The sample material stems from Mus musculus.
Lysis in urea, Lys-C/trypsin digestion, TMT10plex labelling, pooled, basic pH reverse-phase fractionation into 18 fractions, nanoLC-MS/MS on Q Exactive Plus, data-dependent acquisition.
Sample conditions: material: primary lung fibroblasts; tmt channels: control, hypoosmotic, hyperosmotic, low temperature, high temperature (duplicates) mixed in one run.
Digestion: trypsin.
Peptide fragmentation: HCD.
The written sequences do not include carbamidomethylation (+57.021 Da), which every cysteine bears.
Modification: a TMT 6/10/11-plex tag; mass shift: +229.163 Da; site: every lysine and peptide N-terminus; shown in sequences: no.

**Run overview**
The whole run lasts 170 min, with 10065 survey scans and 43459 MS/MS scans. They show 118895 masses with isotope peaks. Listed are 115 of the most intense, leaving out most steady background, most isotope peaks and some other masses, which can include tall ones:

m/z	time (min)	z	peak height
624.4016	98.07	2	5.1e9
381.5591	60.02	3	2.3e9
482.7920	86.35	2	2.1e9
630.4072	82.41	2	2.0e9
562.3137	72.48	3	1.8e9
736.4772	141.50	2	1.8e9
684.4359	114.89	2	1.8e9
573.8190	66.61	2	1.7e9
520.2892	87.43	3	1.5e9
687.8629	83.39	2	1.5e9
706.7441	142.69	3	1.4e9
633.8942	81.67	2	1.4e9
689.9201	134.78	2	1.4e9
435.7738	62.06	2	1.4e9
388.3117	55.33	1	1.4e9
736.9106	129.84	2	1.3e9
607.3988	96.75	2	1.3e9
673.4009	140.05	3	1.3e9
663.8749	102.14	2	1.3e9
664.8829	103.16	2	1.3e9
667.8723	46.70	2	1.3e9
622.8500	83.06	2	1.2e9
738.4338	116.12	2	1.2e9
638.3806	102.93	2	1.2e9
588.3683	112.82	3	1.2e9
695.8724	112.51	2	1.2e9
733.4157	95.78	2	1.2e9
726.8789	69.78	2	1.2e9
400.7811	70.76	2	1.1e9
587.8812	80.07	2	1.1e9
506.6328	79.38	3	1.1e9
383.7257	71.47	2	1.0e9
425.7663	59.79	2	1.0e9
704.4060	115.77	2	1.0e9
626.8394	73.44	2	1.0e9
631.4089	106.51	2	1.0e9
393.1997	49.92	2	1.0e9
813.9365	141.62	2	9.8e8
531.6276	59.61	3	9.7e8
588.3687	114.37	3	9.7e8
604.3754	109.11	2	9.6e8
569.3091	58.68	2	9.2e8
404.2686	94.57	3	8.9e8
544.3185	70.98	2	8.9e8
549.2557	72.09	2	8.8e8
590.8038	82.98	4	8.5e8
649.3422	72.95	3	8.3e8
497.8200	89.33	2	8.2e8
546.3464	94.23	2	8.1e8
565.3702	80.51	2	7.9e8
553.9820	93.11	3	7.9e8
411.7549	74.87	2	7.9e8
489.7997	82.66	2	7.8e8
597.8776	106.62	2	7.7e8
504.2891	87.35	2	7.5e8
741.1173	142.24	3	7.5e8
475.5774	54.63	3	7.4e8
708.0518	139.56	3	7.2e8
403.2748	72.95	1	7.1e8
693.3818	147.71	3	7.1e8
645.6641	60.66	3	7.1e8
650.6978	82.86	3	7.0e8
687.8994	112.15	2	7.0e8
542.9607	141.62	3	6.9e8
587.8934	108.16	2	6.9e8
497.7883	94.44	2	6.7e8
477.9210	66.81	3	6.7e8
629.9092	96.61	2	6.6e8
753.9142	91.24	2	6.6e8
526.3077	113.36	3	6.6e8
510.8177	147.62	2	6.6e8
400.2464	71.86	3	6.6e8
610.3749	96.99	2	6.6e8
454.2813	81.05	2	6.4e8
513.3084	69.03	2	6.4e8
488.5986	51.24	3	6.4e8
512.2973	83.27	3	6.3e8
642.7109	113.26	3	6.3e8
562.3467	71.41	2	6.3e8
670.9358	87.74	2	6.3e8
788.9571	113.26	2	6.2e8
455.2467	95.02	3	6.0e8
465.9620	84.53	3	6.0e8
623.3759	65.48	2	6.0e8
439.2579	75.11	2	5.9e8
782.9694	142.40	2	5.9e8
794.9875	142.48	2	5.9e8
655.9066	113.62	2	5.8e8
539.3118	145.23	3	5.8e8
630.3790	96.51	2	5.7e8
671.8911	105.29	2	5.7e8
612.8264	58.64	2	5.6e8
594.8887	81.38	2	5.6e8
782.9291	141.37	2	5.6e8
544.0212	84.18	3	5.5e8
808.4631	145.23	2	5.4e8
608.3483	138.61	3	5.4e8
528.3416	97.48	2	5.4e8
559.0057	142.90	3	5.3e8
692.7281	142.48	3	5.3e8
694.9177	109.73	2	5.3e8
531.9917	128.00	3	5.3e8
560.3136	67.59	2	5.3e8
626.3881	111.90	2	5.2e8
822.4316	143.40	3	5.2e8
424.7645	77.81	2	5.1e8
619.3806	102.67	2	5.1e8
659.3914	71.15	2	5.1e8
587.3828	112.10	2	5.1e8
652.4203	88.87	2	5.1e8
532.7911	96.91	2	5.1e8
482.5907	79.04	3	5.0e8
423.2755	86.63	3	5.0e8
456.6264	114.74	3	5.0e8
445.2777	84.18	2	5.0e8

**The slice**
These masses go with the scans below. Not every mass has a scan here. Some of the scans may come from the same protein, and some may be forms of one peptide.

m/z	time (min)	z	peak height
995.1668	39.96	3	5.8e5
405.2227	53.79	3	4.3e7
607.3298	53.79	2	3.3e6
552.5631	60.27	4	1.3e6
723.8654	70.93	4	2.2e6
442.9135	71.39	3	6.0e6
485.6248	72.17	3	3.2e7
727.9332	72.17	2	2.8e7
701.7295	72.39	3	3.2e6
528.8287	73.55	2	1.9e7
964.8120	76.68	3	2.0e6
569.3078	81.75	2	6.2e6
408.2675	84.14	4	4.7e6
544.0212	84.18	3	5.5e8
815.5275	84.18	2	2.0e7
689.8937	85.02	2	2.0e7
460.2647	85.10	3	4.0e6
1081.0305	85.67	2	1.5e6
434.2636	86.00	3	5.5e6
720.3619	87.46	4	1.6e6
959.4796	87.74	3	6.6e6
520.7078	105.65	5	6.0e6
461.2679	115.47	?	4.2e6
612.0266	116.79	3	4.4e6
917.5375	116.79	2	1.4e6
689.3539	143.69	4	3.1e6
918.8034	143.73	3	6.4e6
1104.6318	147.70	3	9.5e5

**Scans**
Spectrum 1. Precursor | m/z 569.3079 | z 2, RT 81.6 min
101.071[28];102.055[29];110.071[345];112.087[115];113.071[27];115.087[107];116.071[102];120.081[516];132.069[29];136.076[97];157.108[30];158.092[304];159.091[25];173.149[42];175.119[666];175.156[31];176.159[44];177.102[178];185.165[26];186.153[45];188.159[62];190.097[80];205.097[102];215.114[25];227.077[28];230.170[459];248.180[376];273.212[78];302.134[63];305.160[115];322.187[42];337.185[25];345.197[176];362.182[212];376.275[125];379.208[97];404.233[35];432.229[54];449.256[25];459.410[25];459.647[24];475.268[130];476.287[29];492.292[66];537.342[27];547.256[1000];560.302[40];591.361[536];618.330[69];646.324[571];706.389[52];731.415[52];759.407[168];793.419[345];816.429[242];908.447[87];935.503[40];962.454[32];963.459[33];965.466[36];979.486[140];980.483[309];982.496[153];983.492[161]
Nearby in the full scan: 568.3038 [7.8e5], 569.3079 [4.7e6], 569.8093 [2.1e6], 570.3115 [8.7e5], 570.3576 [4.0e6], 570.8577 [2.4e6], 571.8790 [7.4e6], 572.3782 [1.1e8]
Marked peaks: 175.119 (y_1), 322.187 (y_2), 379.208 (y_3), 492.292 (y_4), 591.361 (y_5), 706.389 (y_6), 793.419 (y_7), 345.197 (b_1), 432.229 (b_2), 547.256 (b_3), 646.324 (b_4), 759.407 (b_5), 816.429 (b_6), 157.108 (y_1-18), 158.092 (y_1-17), 305.160 (y_2-17), 362.182 (y_3-17), 475.268 (y_4-17), 404.233 (a_2), 618.330 (a_4), 731.415 (a_5), 560.302 (p-18^2), 177.102 (internal-GF-28), 205.097 (internal-GF), 302.134 (internal-SDV), 112.087 (immonium R-17), 120.081 (immonium F), 230.170 (tag ion)
Best candidate: DSDVIGFR
Probability: 0.99
From: Intermembrane lipid transfer protein VPS13C (Vps13c, Q8BX70)

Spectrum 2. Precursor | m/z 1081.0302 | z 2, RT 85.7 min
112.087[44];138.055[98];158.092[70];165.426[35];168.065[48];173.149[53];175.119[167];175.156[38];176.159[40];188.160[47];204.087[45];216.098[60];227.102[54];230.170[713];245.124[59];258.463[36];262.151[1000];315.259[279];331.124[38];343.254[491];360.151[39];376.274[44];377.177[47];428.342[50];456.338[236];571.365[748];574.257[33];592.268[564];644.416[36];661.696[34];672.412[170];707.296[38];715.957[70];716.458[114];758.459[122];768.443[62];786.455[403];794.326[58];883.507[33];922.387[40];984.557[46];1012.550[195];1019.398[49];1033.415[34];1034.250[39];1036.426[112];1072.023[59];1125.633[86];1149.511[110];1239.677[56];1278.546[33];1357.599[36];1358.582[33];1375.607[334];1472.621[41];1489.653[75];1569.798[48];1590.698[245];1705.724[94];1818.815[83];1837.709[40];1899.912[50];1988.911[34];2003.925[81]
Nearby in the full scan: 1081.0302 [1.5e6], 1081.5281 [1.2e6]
Marked peaks: 175.119 (y_1), 262.151 (y_2), 377.177 (y_3), 592.268 (y_5), 707.296 (y_6), 794.326 (y_7), 922.387 (y_8), 1036.426 (y_9), 1149.511 (y_10), 1278.546 (y_11), 1375.607 (y_12), 1489.653 (y_13), 1590.698 (y_14), 1705.724 (y_15), 1818.815 (y_16), 343.254 (b_1), 456.338 (b_2), 571.365 (b_3), 672.412 (b_4), 786.455 (b_5), 883.507 (b_6), 1012.550 (b_7), 1125.633 (b_8), 1239.677 (b_9), 1569.798 (b_12), 1899.912 (b_15), 158.092 (y_1-17), 245.124 (y_2-17), 360.151 (y_3-17), 574.257 (y_5-18), 1019.398 (y_9-17), 1357.599 (y_12-18), 1358.582 (y_12-17), 1472.621 (y_13-17), 768.443 (b_5-18), 315.259 (a_1), 428.342 (a_2), 644.416 (a_4), 758.459 (a_5), 984.557 (a_7), 1072.023 (p-18^2), 216.098 (internal-TN), 227.102 (internal-PE), 331.124 (internal-DTN), 112.087 (immonium R-17), 230.170 (tag ion)
Best candidate: LLDTNPEINQSDSQDSR
Probability: 0.99
From: E3 ubiquitin-protein ligase TRIP12 (Trip12, G5E870)

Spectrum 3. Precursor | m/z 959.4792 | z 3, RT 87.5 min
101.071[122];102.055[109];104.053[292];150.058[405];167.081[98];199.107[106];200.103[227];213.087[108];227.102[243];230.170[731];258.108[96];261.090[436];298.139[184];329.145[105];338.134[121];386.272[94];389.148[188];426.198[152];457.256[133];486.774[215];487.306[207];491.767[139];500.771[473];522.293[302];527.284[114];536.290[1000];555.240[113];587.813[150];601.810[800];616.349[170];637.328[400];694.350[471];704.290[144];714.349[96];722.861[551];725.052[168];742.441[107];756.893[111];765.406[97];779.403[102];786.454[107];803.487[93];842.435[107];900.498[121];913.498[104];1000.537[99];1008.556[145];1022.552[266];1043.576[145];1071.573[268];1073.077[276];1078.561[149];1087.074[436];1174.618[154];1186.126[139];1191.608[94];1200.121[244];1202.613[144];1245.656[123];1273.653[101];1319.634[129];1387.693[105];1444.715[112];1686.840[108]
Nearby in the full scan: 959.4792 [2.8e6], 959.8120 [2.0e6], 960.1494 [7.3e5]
Marked peaks: 150.058 (y_1), 704.290 (y_6), 1319.634 (y_9), 386.272 (b_1), 742.441 (b_4), 913.498 (b_6), 457.256 (b_6^2), 1000.537 (b_7), 500.771 (b_7^2), 1071.573 (b_8), 536.290 (b_8^2), 1202.613 (b_9), 601.810 (b_9^2), 1273.653 (b_10), 637.328 (b_10^2), 1387.693 (b_11), 694.350 (b_11^2), 1444.715 (b_12), 722.861 (b_12^2), 779.403 (b_13^2), 1686.840 (b_14), 1022.552 (b_15^2), 1087.074 (b_16^2), 1200.121 (b_18^2), 261.090 (y_2-18), 389.148 (y_3-18), 491.767 (b_7-18^2), 527.284 (b_8-18^2), 714.349 (b_12-17^2), 1078.561 (b_16-17^2), 1191.608 (b_18-17^2), 1043.576 (a_8), 1174.618 (a_9), 1245.656 (a_10), 199.107 (internal-EP-28), 200.103 (internal-AQ), 227.102 (internal-EP), 258.108 (internal-QE), 298.139 (internal-PEA), 329.145 (internal-EAQ), 426.198 (internal-PEAQ), 487.306 (internal-EK), 555.240 (internal-PEAQE), 616.349 (internal-EKE), 101.071 (immonium Q), 102.055 (immonium E), 104.053 (immonium M), 230.170 (tag ion)
Best candidate: RLNEGNSAMANGIEKEPEAQEM
Probability: 0.99
From: Septin-9 (Septin9, Q80UG5)

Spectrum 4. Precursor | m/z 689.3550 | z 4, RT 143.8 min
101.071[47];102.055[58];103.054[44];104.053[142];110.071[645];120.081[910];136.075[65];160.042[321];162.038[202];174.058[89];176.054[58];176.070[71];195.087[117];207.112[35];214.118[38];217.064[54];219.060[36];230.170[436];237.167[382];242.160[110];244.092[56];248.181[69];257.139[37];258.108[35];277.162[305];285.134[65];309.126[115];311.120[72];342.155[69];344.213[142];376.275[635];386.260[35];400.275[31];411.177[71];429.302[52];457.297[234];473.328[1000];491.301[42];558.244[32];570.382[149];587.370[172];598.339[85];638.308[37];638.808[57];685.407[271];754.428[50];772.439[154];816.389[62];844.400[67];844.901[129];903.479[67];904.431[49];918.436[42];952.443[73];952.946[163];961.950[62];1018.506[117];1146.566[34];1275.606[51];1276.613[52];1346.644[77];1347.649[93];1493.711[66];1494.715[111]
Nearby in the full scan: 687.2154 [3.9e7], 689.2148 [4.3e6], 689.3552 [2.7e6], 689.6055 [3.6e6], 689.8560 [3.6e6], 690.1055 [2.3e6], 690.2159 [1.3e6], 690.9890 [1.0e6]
Marked peaks: 376.275 (y_1), 473.328 (y_2), 237.167 (y_2^2), 587.370 (y_3), 344.213 (b_1), 457.297 (b_2), 570.382 (b_3), 685.407 (b_4), 772.439 (b_5), 903.479 (b_6), 1018.506 (b_7), 1146.566 (b_8), 1275.606 (b_9), 1346.644 (b_10), 1493.711 (b_11), 844.400 (b_13^2), 754.428 (b_5-18), 952.443 (b_15-18^2), 429.302 (a_2), 195.087 (internal-HG), 214.118 (internal-VN), 244.092 (internal-DQ), 257.139 (internal-FH-28), 258.108 (internal-QE), 285.134 (internal-FH), 342.155 (internal-FHG), 101.071 (immonium Q), 102.055 (immonium E), 104.053 (immonium M), 110.071 (immonium H), 120.081 (immonium F), 230.170 (tag ion), 844.901 (b_13^2+i), 952.946 (b_15-18^2+i), 1276.613 (b_9+i), 1347.649 (b_10+i), 1494.715 (b_11+i)
Best candidate: NLIDSMDQEAFHGFSFVNPK
Probability: 0.99
From: Protein kinase C delta type (Prkcd, P28867)

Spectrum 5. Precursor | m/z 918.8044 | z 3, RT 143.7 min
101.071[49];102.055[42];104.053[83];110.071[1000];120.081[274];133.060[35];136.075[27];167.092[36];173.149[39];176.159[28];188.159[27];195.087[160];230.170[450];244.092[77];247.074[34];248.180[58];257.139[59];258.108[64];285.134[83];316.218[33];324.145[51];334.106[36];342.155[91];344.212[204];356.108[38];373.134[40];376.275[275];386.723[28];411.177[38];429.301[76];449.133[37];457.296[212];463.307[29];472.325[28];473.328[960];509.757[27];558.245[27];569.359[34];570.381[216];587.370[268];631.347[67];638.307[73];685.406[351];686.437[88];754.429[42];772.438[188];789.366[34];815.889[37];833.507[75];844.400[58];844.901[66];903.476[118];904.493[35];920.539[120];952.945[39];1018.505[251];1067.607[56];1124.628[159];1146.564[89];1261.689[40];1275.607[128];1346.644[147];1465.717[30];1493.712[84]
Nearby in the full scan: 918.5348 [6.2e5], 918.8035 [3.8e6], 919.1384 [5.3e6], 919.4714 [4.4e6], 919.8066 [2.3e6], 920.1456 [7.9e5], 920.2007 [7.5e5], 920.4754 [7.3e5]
Same neutral mass as scan 4, at another charge and at about the same time. Shared peaks include scan 4's b_8, b_9, b_10, b_11, b_13^2, y_1, y_2 and y_3.
Marked peaks: 376.275 (y_1), 473.328 (y_2), 587.370 (y_3), 686.437 (y_4), 833.507 (y_5), 920.539 (y_6), 1067.607 (y_7), 1124.628 (y_8), 1261.689 (y_9), 631.347 (y_9^2), 344.212 (b_1), 457.296 (b_2), 570.381 (b_3), 685.406 (b_4), 772.438 (b_5), 903.476 (b_6), 1018.505 (b_7), 1146.564 (b_8), 1275.607 (b_9), 1346.644 (b_10), 1493.712 (b_11), 815.889 (b_12^2), 844.400 (b_13^2), 569.359 (y_3-18), 754.429 (b_5-18), 952.945 (b_15-17^2), 316.218 (a_1), 429.301 (a_2), 1465.717 (a_11), 167.092 (internal-HG-28), 195.087 (internal-HG), 244.092 (internal-DQ), 247.074 (internal-MD), 257.139 (internal-FH-28), 258.108 (internal-QE), 285.134 (internal-FH), 334.106 (internal-DSM), 342.155 (internal-FHG), 373.134 (internal-DQE), 449.133 (internal-DSMD), 101.071 (immonium Q), 102.055 (immonium E), 104.053 (immonium M), 110.071 (immonium H), 120.081 (immonium F), 230.170 (tag ion), 844.901 (b_13^2+i)
Best candidate: NLIDSMDQEAFHGFSFVNPK
Probability: 0.99
From: Protein kinase C delta type (Prkcd, P28867)

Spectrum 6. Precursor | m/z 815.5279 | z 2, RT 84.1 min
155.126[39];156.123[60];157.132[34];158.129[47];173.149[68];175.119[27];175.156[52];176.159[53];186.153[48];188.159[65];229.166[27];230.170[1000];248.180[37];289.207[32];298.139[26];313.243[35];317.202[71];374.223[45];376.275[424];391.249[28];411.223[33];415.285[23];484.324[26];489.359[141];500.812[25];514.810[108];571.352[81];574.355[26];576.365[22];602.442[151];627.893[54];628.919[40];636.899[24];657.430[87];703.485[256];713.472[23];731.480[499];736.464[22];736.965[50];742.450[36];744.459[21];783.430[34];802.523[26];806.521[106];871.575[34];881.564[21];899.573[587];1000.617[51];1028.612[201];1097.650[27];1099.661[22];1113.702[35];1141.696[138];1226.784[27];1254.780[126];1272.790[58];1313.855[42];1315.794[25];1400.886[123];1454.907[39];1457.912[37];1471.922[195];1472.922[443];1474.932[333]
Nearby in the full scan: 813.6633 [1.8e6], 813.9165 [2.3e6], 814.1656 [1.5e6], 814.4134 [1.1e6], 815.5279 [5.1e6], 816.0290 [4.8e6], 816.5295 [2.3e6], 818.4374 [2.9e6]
Marked peaks: 376.275 (y_1), 489.359 (y_2), 602.442 (y_3), 802.523 (y_5), 628.919 (y_7^2), 1313.855 (y_8), 657.430 (y_8^2), 317.202 (b_1), 374.223 (b_2), 731.480 (b_3), 899.573 (b_5), 1028.612 (b_6), 514.810 (b_6^2), 1141.696 (b_7), 571.352 (b_7^2), 1254.780 (b_8), 627.893 (b_8^2), 713.472 (b_3-18), 881.564 (b_5-18), 289.207 (a_1), 703.485 (a_3), 871.575 (a_5), 1000.617 (a_6), 1113.702 (a_7), 1226.784 (a_8), 806.521 (p-18^2), 298.139 (internal-PAE), 411.223 (internal-PAEL), 415.285 (internal-GK), 230.170 (tag ion)
Best candidate: SGKPAELLK
Probability: 0.99
From: Transketolase (Tkt, P40142)

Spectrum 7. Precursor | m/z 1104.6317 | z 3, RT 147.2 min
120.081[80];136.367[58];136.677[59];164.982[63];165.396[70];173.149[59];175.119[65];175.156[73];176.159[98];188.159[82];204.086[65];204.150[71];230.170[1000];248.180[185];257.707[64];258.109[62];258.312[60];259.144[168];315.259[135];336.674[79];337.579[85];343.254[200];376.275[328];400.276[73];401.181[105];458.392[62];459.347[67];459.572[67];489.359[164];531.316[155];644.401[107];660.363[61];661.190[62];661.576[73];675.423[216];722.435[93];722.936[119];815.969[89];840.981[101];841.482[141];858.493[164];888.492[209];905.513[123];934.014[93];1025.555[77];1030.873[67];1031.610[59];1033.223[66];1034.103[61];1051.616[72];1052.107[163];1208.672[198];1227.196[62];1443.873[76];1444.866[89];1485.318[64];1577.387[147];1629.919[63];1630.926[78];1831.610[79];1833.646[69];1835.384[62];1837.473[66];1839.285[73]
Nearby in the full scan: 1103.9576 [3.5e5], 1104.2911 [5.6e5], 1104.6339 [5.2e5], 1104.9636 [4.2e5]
Marked peaks: 376.275 (y_1), 489.359 (y_2), 1031.610 (y_8), 841.482 (y_14^2), 905.513 (y_16^2), 934.014 (y_17^2), 1444.866 (b_9), 722.936 (b_9^2), 1629.919 (b_12), 230.170 (tag ion), 1630.926 (b_12+i)
Best candidate: SKDDQVTVIGAGVTLHEALAAAESLK as its M+1 isotope
Probability: 0.55
Could also be: IHLISMQSTIPYALRIQLKDWNGR 0.10; another sequence or form 0.35
Another sequence also explains some of the peaks.
From: Transketolase (Tkt, P40142), if the peptide is right

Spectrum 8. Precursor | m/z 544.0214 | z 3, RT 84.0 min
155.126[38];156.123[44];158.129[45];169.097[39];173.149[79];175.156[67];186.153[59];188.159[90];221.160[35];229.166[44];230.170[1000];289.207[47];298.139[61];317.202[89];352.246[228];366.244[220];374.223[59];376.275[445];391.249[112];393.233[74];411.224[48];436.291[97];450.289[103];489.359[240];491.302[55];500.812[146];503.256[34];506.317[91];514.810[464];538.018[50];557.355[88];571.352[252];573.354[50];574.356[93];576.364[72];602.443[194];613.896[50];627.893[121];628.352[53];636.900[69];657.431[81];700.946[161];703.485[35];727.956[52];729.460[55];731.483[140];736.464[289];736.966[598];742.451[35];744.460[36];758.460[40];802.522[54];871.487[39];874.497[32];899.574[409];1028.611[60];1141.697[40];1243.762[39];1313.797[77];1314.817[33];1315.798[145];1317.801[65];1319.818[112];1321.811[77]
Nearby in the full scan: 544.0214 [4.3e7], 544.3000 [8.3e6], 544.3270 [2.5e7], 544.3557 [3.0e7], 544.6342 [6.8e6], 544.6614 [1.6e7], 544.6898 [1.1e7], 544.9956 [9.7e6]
The same neutral mass as scan 6, in a different charge state and at about the same time. The peaks in common include that scan's b_7, b_7^2, b_8^2, y_1, y_2, y_3, y_5 and y_8^2.
Marked peaks: 376.275 (y_1), 489.359 (y_2), 602.443 (y_3), 802.522 (y_5), 657.431 (y_8^2), 317.202 (b_1), 374.223 (b_2), 731.483 (b_3), 366.244 (b_3^2), 899.574 (b_5), 450.289 (b_5^2), 1028.611 (b_6), 514.810 (b_6^2), 1141.697 (b_7), 571.352 (b_7^2), 627.893 (b_8^2), 289.207 (a_1), 703.485 (a_3), 538.018 (p-18^3), 298.139 (internal-PAE), 411.224 (internal-PAEL), 230.170 (tag ion)
Best candidate: SGKPAELLK
Probability: 0.99
From: Transketolase (Tkt, P40142)

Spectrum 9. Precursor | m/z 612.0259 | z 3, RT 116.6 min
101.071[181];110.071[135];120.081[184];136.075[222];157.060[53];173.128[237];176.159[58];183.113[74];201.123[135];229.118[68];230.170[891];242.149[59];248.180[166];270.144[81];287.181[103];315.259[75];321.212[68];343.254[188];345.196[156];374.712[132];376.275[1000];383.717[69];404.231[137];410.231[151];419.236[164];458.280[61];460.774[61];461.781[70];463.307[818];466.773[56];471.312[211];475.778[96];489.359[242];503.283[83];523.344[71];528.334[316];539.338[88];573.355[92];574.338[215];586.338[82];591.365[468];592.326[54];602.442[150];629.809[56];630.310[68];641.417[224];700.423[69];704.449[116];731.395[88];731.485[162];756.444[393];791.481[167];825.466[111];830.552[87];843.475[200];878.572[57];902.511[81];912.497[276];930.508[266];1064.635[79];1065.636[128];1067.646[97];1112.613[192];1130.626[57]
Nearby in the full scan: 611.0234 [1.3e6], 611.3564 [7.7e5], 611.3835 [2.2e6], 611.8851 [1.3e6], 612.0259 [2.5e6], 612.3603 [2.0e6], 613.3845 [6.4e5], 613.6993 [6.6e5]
Marked peaks: 376.275 (y_1), 463.307 (y_2), 591.365 (y_3), 704.449 (y_4), 791.481 (y_5), 343.254 (b_1), 471.312 (b_2), 528.334 (b_3), 641.417 (b_4), 756.444 (b_5), 843.475 (b_6), 930.508 (b_7), 1130.626 (b_9), 573.355 (y_3-18), 574.338 (y_3-17), 287.181 (y_3-18^2), 825.466 (b_6-18), 912.497 (b_7-18), 1112.613 (b_9-18), 315.259 (a_1), 902.511 (a_7), 173.128 (internal-SL-28), 183.113 (internal-SL-18), 201.123 (internal-SL), 229.118 (internal-LD), 242.149 (internal-LQ), 101.071 (immonium Q), 230.170 (tag ion)
Best candidate: IQGLDSSLSLQSK
Probability: 0.99
From: Intermembrane lipid transfer protein VPS13C (Vps13c, Q8BX70)

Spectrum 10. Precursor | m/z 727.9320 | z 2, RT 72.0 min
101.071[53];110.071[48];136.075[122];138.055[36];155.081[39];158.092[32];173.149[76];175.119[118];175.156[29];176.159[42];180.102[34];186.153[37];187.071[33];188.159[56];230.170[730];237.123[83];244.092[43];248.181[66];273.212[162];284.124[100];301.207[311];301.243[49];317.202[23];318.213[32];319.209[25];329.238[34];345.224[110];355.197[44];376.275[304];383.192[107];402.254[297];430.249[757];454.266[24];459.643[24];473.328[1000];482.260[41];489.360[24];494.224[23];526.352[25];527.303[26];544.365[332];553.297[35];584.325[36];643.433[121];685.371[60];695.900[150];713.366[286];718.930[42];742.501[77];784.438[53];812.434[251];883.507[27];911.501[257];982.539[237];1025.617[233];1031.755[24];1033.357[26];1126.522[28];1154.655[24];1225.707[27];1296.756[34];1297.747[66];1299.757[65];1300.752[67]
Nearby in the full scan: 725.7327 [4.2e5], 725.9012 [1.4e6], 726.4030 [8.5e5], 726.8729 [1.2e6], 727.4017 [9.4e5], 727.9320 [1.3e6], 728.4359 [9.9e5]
Marked peaks: 376.275 (y_1), 473.328 (y_2), 544.365 (y_3), 643.433 (y_4), 742.501 (y_5), 1025.617 (y_8), 1154.655 (y_9), 301.207 (b_1), 430.249 (b_2), 527.303 (b_3), 584.325 (b_4), 713.366 (b_5), 812.434 (b_6), 911.501 (b_7), 982.539 (b_8), 526.352 (y_3-18), 273.212 (a_1), 402.254 (a_2), 685.371 (a_5), 784.438 (a_6), 883.507 (a_7), 718.930 (p-18^2), 155.081 (internal-PG), 187.071 (internal-GE), 284.124 (internal-EPG), 383.192 (internal-PGEV), 482.260 (internal-PGEVV), 553.297 (internal-PGEVVA), 230.170 (tag ion)
Best candidate: AEPGEVVAPK
Probability: 0.99
From: Poly [ADP-ribose] polymerase (Parp1, Q921K2)

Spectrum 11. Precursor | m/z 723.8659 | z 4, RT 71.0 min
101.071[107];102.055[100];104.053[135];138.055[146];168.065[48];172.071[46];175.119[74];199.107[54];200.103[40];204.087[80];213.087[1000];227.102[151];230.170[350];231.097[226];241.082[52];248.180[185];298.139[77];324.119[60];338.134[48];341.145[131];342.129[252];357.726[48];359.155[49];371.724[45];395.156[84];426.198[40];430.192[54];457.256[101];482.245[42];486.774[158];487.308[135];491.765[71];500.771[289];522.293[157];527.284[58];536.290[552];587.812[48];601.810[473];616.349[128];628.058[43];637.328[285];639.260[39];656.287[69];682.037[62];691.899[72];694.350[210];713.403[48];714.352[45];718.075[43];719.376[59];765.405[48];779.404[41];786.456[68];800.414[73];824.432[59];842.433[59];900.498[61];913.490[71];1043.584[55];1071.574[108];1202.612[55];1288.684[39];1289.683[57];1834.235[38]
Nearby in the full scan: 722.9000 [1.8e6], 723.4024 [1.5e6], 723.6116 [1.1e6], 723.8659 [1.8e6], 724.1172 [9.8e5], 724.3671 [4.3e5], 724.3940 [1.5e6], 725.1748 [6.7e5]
Relative to scan 3, the neutral mass is about 16.02 Da heavier. Recurring here: scan 3's b_7^2, b_8, b_8^2, b_9, b_9^2, b_10^2, b_11^2 and b_13^2.
Marked peaks: 371.724 (b_4^2), 457.256 (b_6^2), 500.771 (b_7^2), 1071.574 (b_8), 536.290 (b_8^2), 1202.612 (b_9), 601.810 (b_9^2), 637.328 (b_10^2), 694.350 (b_11^2), 779.404 (b_13^2), 682.037 (b_15^3), 800.414 (b_18^3), 231.097 (y_2-64), 359.155 (y_3-64), 430.192 (y_4-64), 656.287 (y_6-64), 491.765 (b_7-18^2), 527.284 (b_8-18^2), 714.352 (b_12-17^2), 1043.584 (a_8), 298.139 (internal-PEA), 426.198 (internal-PEAQ), 616.349 (internal-EKE), 713.403 (internal-EKEP), 101.071 (immonium Q), 102.055 (immonium E), 104.053 (immonium M), 230.170 (tag ion)
Best candidate: RLNEGNSAMANGIEKEPEAQEM[Oxidation]
Probability: 0.90
From: Septin-9 (Septin9, Q80UG5)

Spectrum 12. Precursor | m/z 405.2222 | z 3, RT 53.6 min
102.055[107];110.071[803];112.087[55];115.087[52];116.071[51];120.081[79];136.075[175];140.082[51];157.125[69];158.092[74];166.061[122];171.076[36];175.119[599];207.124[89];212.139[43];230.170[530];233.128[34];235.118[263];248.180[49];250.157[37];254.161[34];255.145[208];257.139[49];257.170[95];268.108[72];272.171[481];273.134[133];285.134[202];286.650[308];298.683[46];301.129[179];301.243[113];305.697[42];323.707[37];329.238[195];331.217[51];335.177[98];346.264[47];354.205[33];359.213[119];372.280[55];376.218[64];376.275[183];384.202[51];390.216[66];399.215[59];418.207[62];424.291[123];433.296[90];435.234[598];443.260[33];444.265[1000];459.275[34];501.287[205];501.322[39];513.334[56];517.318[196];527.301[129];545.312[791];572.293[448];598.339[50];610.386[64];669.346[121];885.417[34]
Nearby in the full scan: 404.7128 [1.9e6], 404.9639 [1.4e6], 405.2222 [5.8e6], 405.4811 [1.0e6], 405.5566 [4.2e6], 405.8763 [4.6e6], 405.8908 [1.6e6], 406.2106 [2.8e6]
Marked peaks: 175.119 (y_1), 272.171 (y_2), 435.234 (y_3), 572.293 (y_4), 286.650 (y_4^2), 669.346 (y_5), 335.177 (y_5^2), 885.417 (y_7), 329.238 (b_1), 444.265 (b_2), 545.312 (b_3), 390.216 (b_5^2), 158.092 (y_1-17), 254.161 (y_2-18), 255.145 (y_2-17), 418.207 (y_3-17), 527.301 (b_3-18), 301.243 (a_1), 517.318 (a_3), 399.215 (p-18^3), 207.124 (internal-PH-28), 235.118 (internal-PH), 273.134 (internal-HY-28), 301.129 (internal-HY), 110.071 (immonium H), 112.087 (immonium R-17), 136.075 (immonium Y), 230.170 (tag ion)
Best candidate: VDTPHYPR
Probability: 0.99
From: Protein kinase C delta type (Prkcd, P28867)

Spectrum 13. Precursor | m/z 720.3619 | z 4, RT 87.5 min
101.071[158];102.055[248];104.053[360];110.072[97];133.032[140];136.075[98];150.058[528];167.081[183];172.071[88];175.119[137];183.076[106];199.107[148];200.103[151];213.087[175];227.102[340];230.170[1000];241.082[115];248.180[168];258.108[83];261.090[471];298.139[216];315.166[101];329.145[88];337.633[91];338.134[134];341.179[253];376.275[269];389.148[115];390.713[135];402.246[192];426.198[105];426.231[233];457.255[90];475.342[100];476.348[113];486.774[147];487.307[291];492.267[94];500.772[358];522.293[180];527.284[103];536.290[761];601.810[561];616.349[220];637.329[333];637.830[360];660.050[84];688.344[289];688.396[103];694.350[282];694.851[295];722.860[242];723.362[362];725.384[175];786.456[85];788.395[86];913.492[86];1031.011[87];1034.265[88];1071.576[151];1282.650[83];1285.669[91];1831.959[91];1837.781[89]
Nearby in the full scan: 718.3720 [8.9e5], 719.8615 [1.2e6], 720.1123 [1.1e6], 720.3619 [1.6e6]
Marked peaks: 150.058 (y_1), 457.255 (b_6^2), 500.772 (b_7^2), 1071.576 (b_8), 536.290 (b_8^2), 601.810 (b_9^2), 637.329 (b_10^2), 694.350 (b_11^2), 722.860 (b_12^2), 261.090 (y_2-18), 389.148 (y_3-18), 527.284 (b_8-18^2), 298.139 (internal-PEA), 329.145 (internal-EAQ), 426.198 (internal-PEAQ), 616.349 (internal-EKE), 101.071 (immonium Q), 102.055 (immonium E), 104.053 (immonium M), 230.170 (tag ion), 637.830 (b_10^2+i), 694.851 (b_11^2+i), 723.362 (b_12^2+i)
Best candidate: RLNEGNSAMANGIEKEPEAQEM as its M+2 isotope
Probability: 0.85
Could also be: another sequence or form 0.15
From: Septin-9 (Septin9, Q80UG5)

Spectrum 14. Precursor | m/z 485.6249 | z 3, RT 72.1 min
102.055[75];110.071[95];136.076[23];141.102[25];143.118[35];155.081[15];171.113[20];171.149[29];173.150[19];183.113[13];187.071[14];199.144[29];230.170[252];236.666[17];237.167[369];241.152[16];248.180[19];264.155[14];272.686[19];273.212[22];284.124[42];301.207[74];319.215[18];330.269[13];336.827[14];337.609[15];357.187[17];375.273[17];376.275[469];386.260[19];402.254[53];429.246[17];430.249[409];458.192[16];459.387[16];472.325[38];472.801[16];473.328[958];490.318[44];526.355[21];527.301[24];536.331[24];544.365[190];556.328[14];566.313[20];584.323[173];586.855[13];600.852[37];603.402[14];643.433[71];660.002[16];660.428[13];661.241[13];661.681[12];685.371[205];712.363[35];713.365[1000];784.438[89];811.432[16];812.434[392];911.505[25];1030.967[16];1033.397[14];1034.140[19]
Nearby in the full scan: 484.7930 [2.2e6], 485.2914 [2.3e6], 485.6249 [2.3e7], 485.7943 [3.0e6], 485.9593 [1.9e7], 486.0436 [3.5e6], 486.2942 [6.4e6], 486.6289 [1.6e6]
The same neutral mass as scan 10, at another charge and at about the same time. The peaks in common include that scan's b_4, b_5, b_6, b_7, y_1, y_2, y_3 and y_4.
Marked peaks: 376.275 (y_1), 473.328 (y_2), 237.167 (y_2^2), 544.365 (y_3), 272.686 (y_3^2), 643.433 (y_4), 301.207 (b_1), 430.249 (b_2), 527.301 (b_3), 584.323 (b_4), 713.365 (b_5), 812.434 (b_6), 911.505 (b_7), 526.355 (y_3-18), 566.313 (b_4-18), 273.212 (a_1), 402.254 (a_2), 556.328 (a_4), 685.371 (a_5), 784.438 (a_6), 143.118 (internal-VA-28), 155.081 (internal-PG), 171.113 (internal-VA), 171.149 (internal-VV-28), 187.071 (internal-GE), 199.144 (internal-VV), 284.124 (internal-EPG), 102.055 (immonium E), 230.170 (tag ion)
Best candidate: AEPGEVVAPK
Probability: 0.99
From: Poly [ADP-ribose] polymerase (Parp1, Q921K2)

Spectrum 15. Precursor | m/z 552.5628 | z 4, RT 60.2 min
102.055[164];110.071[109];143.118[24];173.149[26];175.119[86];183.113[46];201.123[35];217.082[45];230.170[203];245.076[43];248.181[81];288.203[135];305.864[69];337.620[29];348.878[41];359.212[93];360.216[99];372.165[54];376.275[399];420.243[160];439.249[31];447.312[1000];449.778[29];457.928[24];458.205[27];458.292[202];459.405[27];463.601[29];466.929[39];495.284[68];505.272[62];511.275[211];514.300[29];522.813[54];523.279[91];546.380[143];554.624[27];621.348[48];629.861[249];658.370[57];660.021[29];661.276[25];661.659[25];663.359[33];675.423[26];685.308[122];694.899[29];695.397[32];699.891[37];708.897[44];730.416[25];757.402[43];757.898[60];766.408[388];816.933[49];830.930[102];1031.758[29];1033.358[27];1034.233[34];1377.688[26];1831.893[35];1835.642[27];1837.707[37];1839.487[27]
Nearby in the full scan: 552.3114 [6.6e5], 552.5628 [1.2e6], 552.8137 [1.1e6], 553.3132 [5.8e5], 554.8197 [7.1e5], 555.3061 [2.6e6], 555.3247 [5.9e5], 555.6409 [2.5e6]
Marked peaks: 376.275 (y_1), 447.312 (y_2), 546.380 (y_3), 675.423 (y_4), 458.292 (b_4^2), 305.864 (b_4^3), 522.813 (b_5^2), 348.878 (b_5^3), 629.861 (b_7^2), 420.243 (b_7^3), 658.370 (b_8^2), 439.249 (b_8^3), 708.897 (b_9^2), 766.408 (b_10^2), 511.275 (b_10^3), 830.930 (b_11^2), 449.778 (b_4-17^2), 514.300 (b_5-17^2), 621.348 (b_7-17^2), 699.891 (b_9-18^2), 757.402 (b_10-18^2), 757.898 (b_10-17^2), 217.082 (internal-TD), 245.076 (internal-DE), 102.055 (immonium E), 230.170 (tag ion)
Best candidate: RKGDEVDGTDEVAK as its M+1 isotope
Probability: 0.99
From: Poly [ADP-ribose] polymerase (Parp1, Q921K2)

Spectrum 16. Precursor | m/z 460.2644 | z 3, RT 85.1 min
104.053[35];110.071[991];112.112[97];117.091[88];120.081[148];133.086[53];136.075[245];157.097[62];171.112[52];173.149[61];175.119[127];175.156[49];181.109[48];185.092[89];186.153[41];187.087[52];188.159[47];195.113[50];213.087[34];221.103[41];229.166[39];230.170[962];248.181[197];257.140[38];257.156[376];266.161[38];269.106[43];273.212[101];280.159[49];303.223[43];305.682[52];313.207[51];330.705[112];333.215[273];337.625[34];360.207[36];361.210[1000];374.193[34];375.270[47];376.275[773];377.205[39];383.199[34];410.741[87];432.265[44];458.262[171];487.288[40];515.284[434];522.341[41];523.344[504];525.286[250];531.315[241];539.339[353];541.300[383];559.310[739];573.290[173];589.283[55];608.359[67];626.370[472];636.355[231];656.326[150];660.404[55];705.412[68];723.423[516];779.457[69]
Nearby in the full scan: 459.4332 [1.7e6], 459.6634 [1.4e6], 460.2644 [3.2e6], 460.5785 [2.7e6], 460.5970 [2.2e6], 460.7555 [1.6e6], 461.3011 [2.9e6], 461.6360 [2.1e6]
Marked peaks: 376.275 (y_1), 539.339 (y_2), 626.370 (y_3), 723.423 (y_4), 410.741 (y_5^2), 361.210 (b_1), 458.262 (b_2), 559.310 (b_3), 608.359 (y_3-18), 705.412 (y_4-18), 541.300 (b_3-18), 333.215 (a_1), 531.315 (a_3), 157.097 (internal-PS-28), 185.092 (internal-PS), 195.113 (internal-PP), 104.053 (immonium M), 136.075 (immonium Y), 230.170 (tag ion)
Best candidate: MPTPPSYK
Probability: 0.99
From: Transketolase (Tkt, P40142)

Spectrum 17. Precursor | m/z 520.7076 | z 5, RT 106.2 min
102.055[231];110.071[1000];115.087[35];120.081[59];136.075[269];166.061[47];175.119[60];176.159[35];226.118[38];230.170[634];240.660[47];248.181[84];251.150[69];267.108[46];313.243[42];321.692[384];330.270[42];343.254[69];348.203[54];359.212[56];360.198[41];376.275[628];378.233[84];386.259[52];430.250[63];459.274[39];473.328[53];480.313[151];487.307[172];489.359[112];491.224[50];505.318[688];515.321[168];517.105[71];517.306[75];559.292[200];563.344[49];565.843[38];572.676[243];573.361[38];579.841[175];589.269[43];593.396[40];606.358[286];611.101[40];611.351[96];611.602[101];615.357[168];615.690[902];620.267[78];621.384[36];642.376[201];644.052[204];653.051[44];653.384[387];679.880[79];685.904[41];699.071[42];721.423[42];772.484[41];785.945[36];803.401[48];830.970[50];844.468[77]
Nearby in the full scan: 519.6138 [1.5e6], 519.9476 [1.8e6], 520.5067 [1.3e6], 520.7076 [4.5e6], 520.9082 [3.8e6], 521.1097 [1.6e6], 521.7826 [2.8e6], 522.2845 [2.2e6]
Marked peaks: 376.275 (y_1), 505.318 (y_2), 642.376 (y_3), 321.692 (y_3^2), 378.233 (y_4^2), 621.384 (y_6^2), 685.904 (y_7^2), 721.423 (y_8^2), 785.945 (y_9^2), 359.212 (b_1), 430.250 (b_2), 559.292 (b_3), 515.321 (b_5^2), 579.841 (b_6^2), 615.357 (b_7^2), 679.880 (b_8^2), 572.676 (b_9^3), 615.690 (b_10^3), 653.384 (b_11^3), 699.071 (b_12^3), 487.307 (y_2-18), 606.358 (b_7-18^2), 517.105 (p-18^5), 517.306 (p-17^5), 251.150 (internal-LH), 267.108 (internal-HE), 102.055 (immonium E), 110.071 (immonium H), 230.170 (tag ion)
Best candidate: EAELKEAEKELHEK
Probability: 0.99
From: Septin-11 (Septin11, Q8C1B7) (or a close relative)

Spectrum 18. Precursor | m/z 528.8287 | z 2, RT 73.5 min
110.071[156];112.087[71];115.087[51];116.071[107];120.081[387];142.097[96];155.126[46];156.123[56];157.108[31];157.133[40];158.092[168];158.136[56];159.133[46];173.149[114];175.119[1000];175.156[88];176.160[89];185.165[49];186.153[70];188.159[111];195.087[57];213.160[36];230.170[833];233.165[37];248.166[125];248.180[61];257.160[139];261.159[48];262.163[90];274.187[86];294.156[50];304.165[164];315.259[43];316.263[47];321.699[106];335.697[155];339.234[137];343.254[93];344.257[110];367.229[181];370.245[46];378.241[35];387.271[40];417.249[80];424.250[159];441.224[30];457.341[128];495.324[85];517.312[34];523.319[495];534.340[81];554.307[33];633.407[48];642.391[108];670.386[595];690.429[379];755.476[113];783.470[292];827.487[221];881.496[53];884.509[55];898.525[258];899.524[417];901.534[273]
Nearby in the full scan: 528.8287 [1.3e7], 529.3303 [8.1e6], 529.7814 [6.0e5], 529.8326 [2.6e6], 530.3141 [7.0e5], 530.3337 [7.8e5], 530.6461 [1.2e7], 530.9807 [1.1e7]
Marked peaks: 175.119 (y_1), 274.187 (y_2), 387.271 (y_3), 534.340 (y_4), 633.407 (y_5), 690.429 (y_6), 367.229 (b_1), 424.250 (b_2), 523.319 (b_3), 670.386 (b_4), 335.697 (b_4^2), 783.470 (b_5), 157.108 (y_1-18), 158.092 (y_1-17), 257.160 (y_2-17), 370.245 (y_3-17), 517.312 (y_4-17), 339.234 (a_1), 495.324 (a_3), 642.391 (a_4), 755.476 (a_5), 185.165 (internal-LV-28), 213.160 (internal-LV), 233.165 (internal-FL-28), 261.159 (internal-FL), 304.165 (internal-GVF), 417.249 (internal-GVFL), 110.071 (immonium H), 112.087 (immonium R-17), 120.081 (immonium F), 230.170 (tag ion)
Best candidate: HGVFLVR
Probability: 0.99
From: Adapter molecule crk (Crk, Q64010) (or a close relative)

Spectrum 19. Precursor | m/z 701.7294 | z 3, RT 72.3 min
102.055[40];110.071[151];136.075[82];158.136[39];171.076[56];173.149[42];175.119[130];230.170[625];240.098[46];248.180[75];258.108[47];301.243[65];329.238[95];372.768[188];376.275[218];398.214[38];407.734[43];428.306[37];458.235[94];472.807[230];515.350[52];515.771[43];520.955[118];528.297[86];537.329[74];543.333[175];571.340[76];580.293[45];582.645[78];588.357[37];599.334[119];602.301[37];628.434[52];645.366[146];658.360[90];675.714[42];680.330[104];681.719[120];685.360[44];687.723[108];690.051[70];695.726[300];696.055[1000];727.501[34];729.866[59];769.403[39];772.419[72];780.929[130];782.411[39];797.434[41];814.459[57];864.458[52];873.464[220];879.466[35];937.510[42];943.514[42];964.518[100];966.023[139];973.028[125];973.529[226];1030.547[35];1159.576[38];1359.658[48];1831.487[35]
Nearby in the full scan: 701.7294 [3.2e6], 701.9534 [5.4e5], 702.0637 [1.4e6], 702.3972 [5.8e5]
Marked peaks: 376.275 (y_1), 372.768 (y_4^2), 472.807 (y_6^2), 537.329 (y_7^2), 645.366 (y_9^2), 780.929 (y_11^2), 520.955 (y_11^3), 329.238 (b_1), 428.306 (b_2), 543.333 (b_3), 814.459 (b_5), 407.734 (b_5^2), 515.771 (b_7^2), 1159.576 (b_8), 580.293 (b_8^2), 1359.658 (b_10), 680.330 (b_10^2), 729.866 (b_11^2), 864.458 (b_13^2), 515.350 (y_2-17), 628.434 (y_3-17), 727.501 (y_4-17), 772.419 (y_11-17^2), 879.466 (y_13-17^2), 797.434 (b_5-17), 301.243 (a_1), 695.726 (p-18^3), 696.055 (p-17^3), 102.055 (immonium E), 230.170 (tag ion)
Best candidate: VVDRDSEEAEVIRK
Probability: 0.99
From: Poly [ADP-ribose] polymerase (Parp1, Q921K2)

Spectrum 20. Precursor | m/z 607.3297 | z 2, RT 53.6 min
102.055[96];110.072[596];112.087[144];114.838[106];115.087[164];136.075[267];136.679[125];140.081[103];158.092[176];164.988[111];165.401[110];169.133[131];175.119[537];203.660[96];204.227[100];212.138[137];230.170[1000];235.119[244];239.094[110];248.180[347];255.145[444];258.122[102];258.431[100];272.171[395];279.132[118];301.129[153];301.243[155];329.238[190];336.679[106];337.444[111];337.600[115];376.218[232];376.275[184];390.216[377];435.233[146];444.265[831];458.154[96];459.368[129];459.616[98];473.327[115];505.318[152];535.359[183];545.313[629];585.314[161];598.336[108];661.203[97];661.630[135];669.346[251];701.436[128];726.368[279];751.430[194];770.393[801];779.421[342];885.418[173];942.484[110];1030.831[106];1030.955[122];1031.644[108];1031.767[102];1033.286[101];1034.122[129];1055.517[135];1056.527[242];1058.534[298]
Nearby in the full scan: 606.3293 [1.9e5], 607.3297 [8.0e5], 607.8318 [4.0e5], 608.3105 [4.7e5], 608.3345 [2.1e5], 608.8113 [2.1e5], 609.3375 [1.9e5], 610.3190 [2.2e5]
Same neutral mass as scan 12, at another charge and at about the same time. Recurring here: scan 12's b_2, b_3, b_5^2, y_1, y_2, y_3, y_5 and y_7.
Marked peaks: 175.119 (y_1), 272.171 (y_2), 435.233 (y_3), 669.346 (y_5), 770.393 (y_6), 885.418 (y_7), 329.238 (b_1), 444.265 (b_2), 545.313 (b_3), 779.421 (b_5), 390.216 (b_5^2), 942.484 (b_6), 158.092 (y_1-17), 255.145 (y_2-17), 301.243 (a_1), 751.430 (a_5), 235.119 (internal-PH), 301.129 (internal-HY), 110.072 (immonium H), 112.087 (immonium R-17), 136.075 (immonium Y), 230.170 (tag ion)
Best candidate: VDTPHYPR
Probability: 0.99
From: Protein kinase C delta type (Prkcd, P28867)

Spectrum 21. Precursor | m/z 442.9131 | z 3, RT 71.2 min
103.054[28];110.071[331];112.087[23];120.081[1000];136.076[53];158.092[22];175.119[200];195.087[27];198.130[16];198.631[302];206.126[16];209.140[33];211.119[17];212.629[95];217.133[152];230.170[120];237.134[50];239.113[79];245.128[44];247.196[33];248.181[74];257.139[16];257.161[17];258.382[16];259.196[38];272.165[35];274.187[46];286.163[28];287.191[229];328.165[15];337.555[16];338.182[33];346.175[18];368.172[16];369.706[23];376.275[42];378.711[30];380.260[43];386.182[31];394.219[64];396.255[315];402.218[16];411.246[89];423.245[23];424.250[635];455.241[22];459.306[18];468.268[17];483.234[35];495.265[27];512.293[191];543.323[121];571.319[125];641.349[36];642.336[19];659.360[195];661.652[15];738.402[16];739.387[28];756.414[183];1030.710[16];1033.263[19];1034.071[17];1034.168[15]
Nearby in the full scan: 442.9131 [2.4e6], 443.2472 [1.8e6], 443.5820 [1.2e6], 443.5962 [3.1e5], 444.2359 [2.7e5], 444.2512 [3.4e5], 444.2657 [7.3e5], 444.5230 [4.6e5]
Marked peaks: 175.119 (y_1), 274.187 (y_2), 411.246 (y_3), 206.126 (y_3^2), 512.293 (y_4), 659.360 (y_5), 756.414 (y_6), 378.711 (y_6^2), 287.191 (b_1), 424.250 (b_2), 212.629 (b_2^2), 571.319 (b_3), 286.163 (b_3^2), 158.092 (y_1-17), 257.161 (y_2-17), 394.219 (y_3-17), 495.265 (y_4-17), 641.349 (y_5-18), 642.336 (y_5-17), 738.402 (y_6-18), 739.387 (y_6-17), 369.706 (y_6-18^2), 259.196 (a_1), 396.255 (a_2), 543.323 (a_3), 209.140 (internal-HV-28), 211.119 (internal-TH-28), 217.133 (internal-FP-28), 237.134 (internal-HV), 239.113 (internal-TH), 245.128 (internal-FP), 328.165 (internal-PFT-18), 338.182 (internal-THV), 346.175 (internal-PFT), 368.172 (internal-FTH-18), 386.182 (internal-FTH), 483.234 (internal-PFTH), 110.071 (immonium H), 112.087 (immonium R-17), 120.081 (immonium F), 230.170 (tag ion)
Best candidate: GHFPFTHVR
Probability: 0.99
From: Adapter molecule crk (Crk, Q64010)

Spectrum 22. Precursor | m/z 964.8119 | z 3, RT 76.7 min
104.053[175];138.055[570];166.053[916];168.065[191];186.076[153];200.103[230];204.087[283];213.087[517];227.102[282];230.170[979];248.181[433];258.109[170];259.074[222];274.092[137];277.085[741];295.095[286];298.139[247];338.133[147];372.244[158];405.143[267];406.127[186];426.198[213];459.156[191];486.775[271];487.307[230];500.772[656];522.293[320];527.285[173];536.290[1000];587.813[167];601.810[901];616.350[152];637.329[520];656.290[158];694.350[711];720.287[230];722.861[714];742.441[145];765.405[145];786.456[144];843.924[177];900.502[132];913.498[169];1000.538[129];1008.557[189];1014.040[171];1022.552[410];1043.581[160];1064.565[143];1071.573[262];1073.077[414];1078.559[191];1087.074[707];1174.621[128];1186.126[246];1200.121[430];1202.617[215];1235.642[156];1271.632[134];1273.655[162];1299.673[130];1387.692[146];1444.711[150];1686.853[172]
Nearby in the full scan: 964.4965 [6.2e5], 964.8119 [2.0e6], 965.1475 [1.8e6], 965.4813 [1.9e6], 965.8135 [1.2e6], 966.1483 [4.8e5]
Same neutral mass as scan 11, at another charge, but 6 min later. Shared peaks include scan 11's b_7^2, b_8, b_8^2, b_9, b_9^2, b_10^2 and b_11^2.
Marked peaks: 166.053 (y_1), 295.095 (y_2), 720.287 (y_6), 742.441 (b_4), 913.498 (b_6), 1000.538 (b_7), 500.772 (b_7^2), 1071.573 (b_8), 536.290 (b_8^2), 1202.617 (b_9), 601.810 (b_9^2), 1273.655 (b_10), 637.329 (b_10^2), 1387.692 (b_11), 694.350 (b_11^2), 1444.711 (b_12), 722.861 (b_12^2), 1686.853 (b_14), 843.924 (b_14^2), 1022.552 (b_15^2), 1087.074 (b_16^2), 1200.121 (b_18^2), 1235.642 (b_19^2), 1299.673 (b_20^2), 277.085 (y_2-18), 405.143 (y_3-18), 406.127 (y_3-17), 656.290 (y_6-64), 1271.632 (y_9-64), 527.285 (b_8-18^2), 1014.040 (b_15-17^2), 1078.559 (b_16-17^2), 1043.581 (a_8), 1174.621 (a_9), 200.103 (internal-AQ), 227.102 (internal-EP), 258.109 (internal-QE), 298.139 (internal-PEA), 426.198 (internal-PEAQ), 487.307 (internal-EK), 616.350 (internal-EKE), 104.053 (immonium M), 230.170 (tag ion)
Best candidate: RLNEGNSAMANGIEKEPEAQEM[Oxidation]
Probability: 0.99
From: Septin-9 (Septin9, Q80UG5)

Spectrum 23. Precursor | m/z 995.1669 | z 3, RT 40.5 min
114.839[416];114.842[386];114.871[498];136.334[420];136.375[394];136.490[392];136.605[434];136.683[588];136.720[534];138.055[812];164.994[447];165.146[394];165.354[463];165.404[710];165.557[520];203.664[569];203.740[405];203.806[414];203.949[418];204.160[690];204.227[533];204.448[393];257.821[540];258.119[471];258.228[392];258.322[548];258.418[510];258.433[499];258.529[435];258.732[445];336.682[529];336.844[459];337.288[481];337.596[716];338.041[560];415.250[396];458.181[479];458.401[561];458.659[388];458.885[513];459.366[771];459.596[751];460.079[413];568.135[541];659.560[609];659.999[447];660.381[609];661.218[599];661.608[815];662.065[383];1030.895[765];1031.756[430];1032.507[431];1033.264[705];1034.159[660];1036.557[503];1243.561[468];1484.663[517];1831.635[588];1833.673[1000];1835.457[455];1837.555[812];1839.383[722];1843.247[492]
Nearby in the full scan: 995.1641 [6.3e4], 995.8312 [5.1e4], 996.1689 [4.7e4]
Marked peaks: -
Best candidate: unknown

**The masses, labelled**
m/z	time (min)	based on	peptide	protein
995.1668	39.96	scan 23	no label	-
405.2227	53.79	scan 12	VDTPHYPR	Prkcd
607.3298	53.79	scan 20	VDTPHYPR	Prkcd
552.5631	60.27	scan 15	RKGDEVDGTDEVAK as its M+1 isotope	Parp1
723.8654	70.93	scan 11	RLNEGNSAMANGIEKEPEAQEM[Oxidation]	Septin9
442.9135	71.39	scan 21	GHFPFTHVR	Crk
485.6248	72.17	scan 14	AEPGEVVAPK	Parp1
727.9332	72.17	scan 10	AEPGEVVAPK	Parp1
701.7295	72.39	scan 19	VVDRDSEEAEVIRK	Parp1
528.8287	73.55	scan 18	HGVFLVR	Crk (or a close relative)
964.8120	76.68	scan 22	RLNEGNSAMANGIEKEPEAQEM[Oxidation]	Septin9
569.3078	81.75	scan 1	DSDVIGFR	Vps13c
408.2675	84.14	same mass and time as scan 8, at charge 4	SGKPAELLK	Tkt
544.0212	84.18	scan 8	SGKPAELLK	Tkt
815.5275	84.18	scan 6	SGKPAELLK	Tkt
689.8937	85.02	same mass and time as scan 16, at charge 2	MPTPPSYK	Tkt
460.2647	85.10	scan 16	MPTPPSYK	Tkt
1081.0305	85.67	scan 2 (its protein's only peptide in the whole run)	LLDTNPEINQSDSQDSR	Trip12 (rests on one peptide)
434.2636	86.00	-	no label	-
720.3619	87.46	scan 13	RLNEGNSAMANGIEKEPEAQEM as its M+2 isotope	Septin9
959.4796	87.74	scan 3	RLNEGNSAMANGIEKEPEAQEM	Septin9
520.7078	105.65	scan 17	EAELKEAEKELHEK	Septin11 (or a close relative)
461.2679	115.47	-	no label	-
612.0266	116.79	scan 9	IQGLDSSLSLQSK	Vps13c
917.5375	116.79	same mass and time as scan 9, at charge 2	IQGLDSSLSLQSK	Vps13c
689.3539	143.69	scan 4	NLIDSMDQEAFHGFSFVNPK	Prkcd
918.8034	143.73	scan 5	NLIDSMDQEAFHGFSFVNPK	Prkcd
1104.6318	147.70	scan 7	SKDDQVTVIGAGVTLHEALAAAESLK as its M+1 isotope (uncertain)	Tkt, if the peptide is right

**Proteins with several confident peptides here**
- Scans 1 and 9: 2 peptides of Intermembrane lipid transfer protein VPS13C (Vps13c, Q8BX70). These scans cover residues 1076-1083 and 1107-1119 of its 3748 residues.
- Scans 4, 5, 12 and 20: 2 peptides of Protein kinase C delta type (Prkcd, P28867). These scans cover residues 560-567 and 648-667 of its 674 residues.
- Scans 6, 8 and 16: 2 peptides of Transketolase (Tkt, P40142). These scans cover residues 303-310 and 595-603 of its 623 residues. Scan 7 may belong here too.
- Scans 10, 14, 15 and 19: 3 peptides of Poly [ADP-ribose] polymerase (Parp1, Q921K2). These scans cover residues 208-221, 488-497 and 803-816 of its 1014 residues.
- Scans 18 and 21: 2 peptides of Adapter molecule crk (Crk, Q64010). These scans cover residues 32-38 and 284-292 of its 304 residues. 1 of the peptides could also come from a close relative.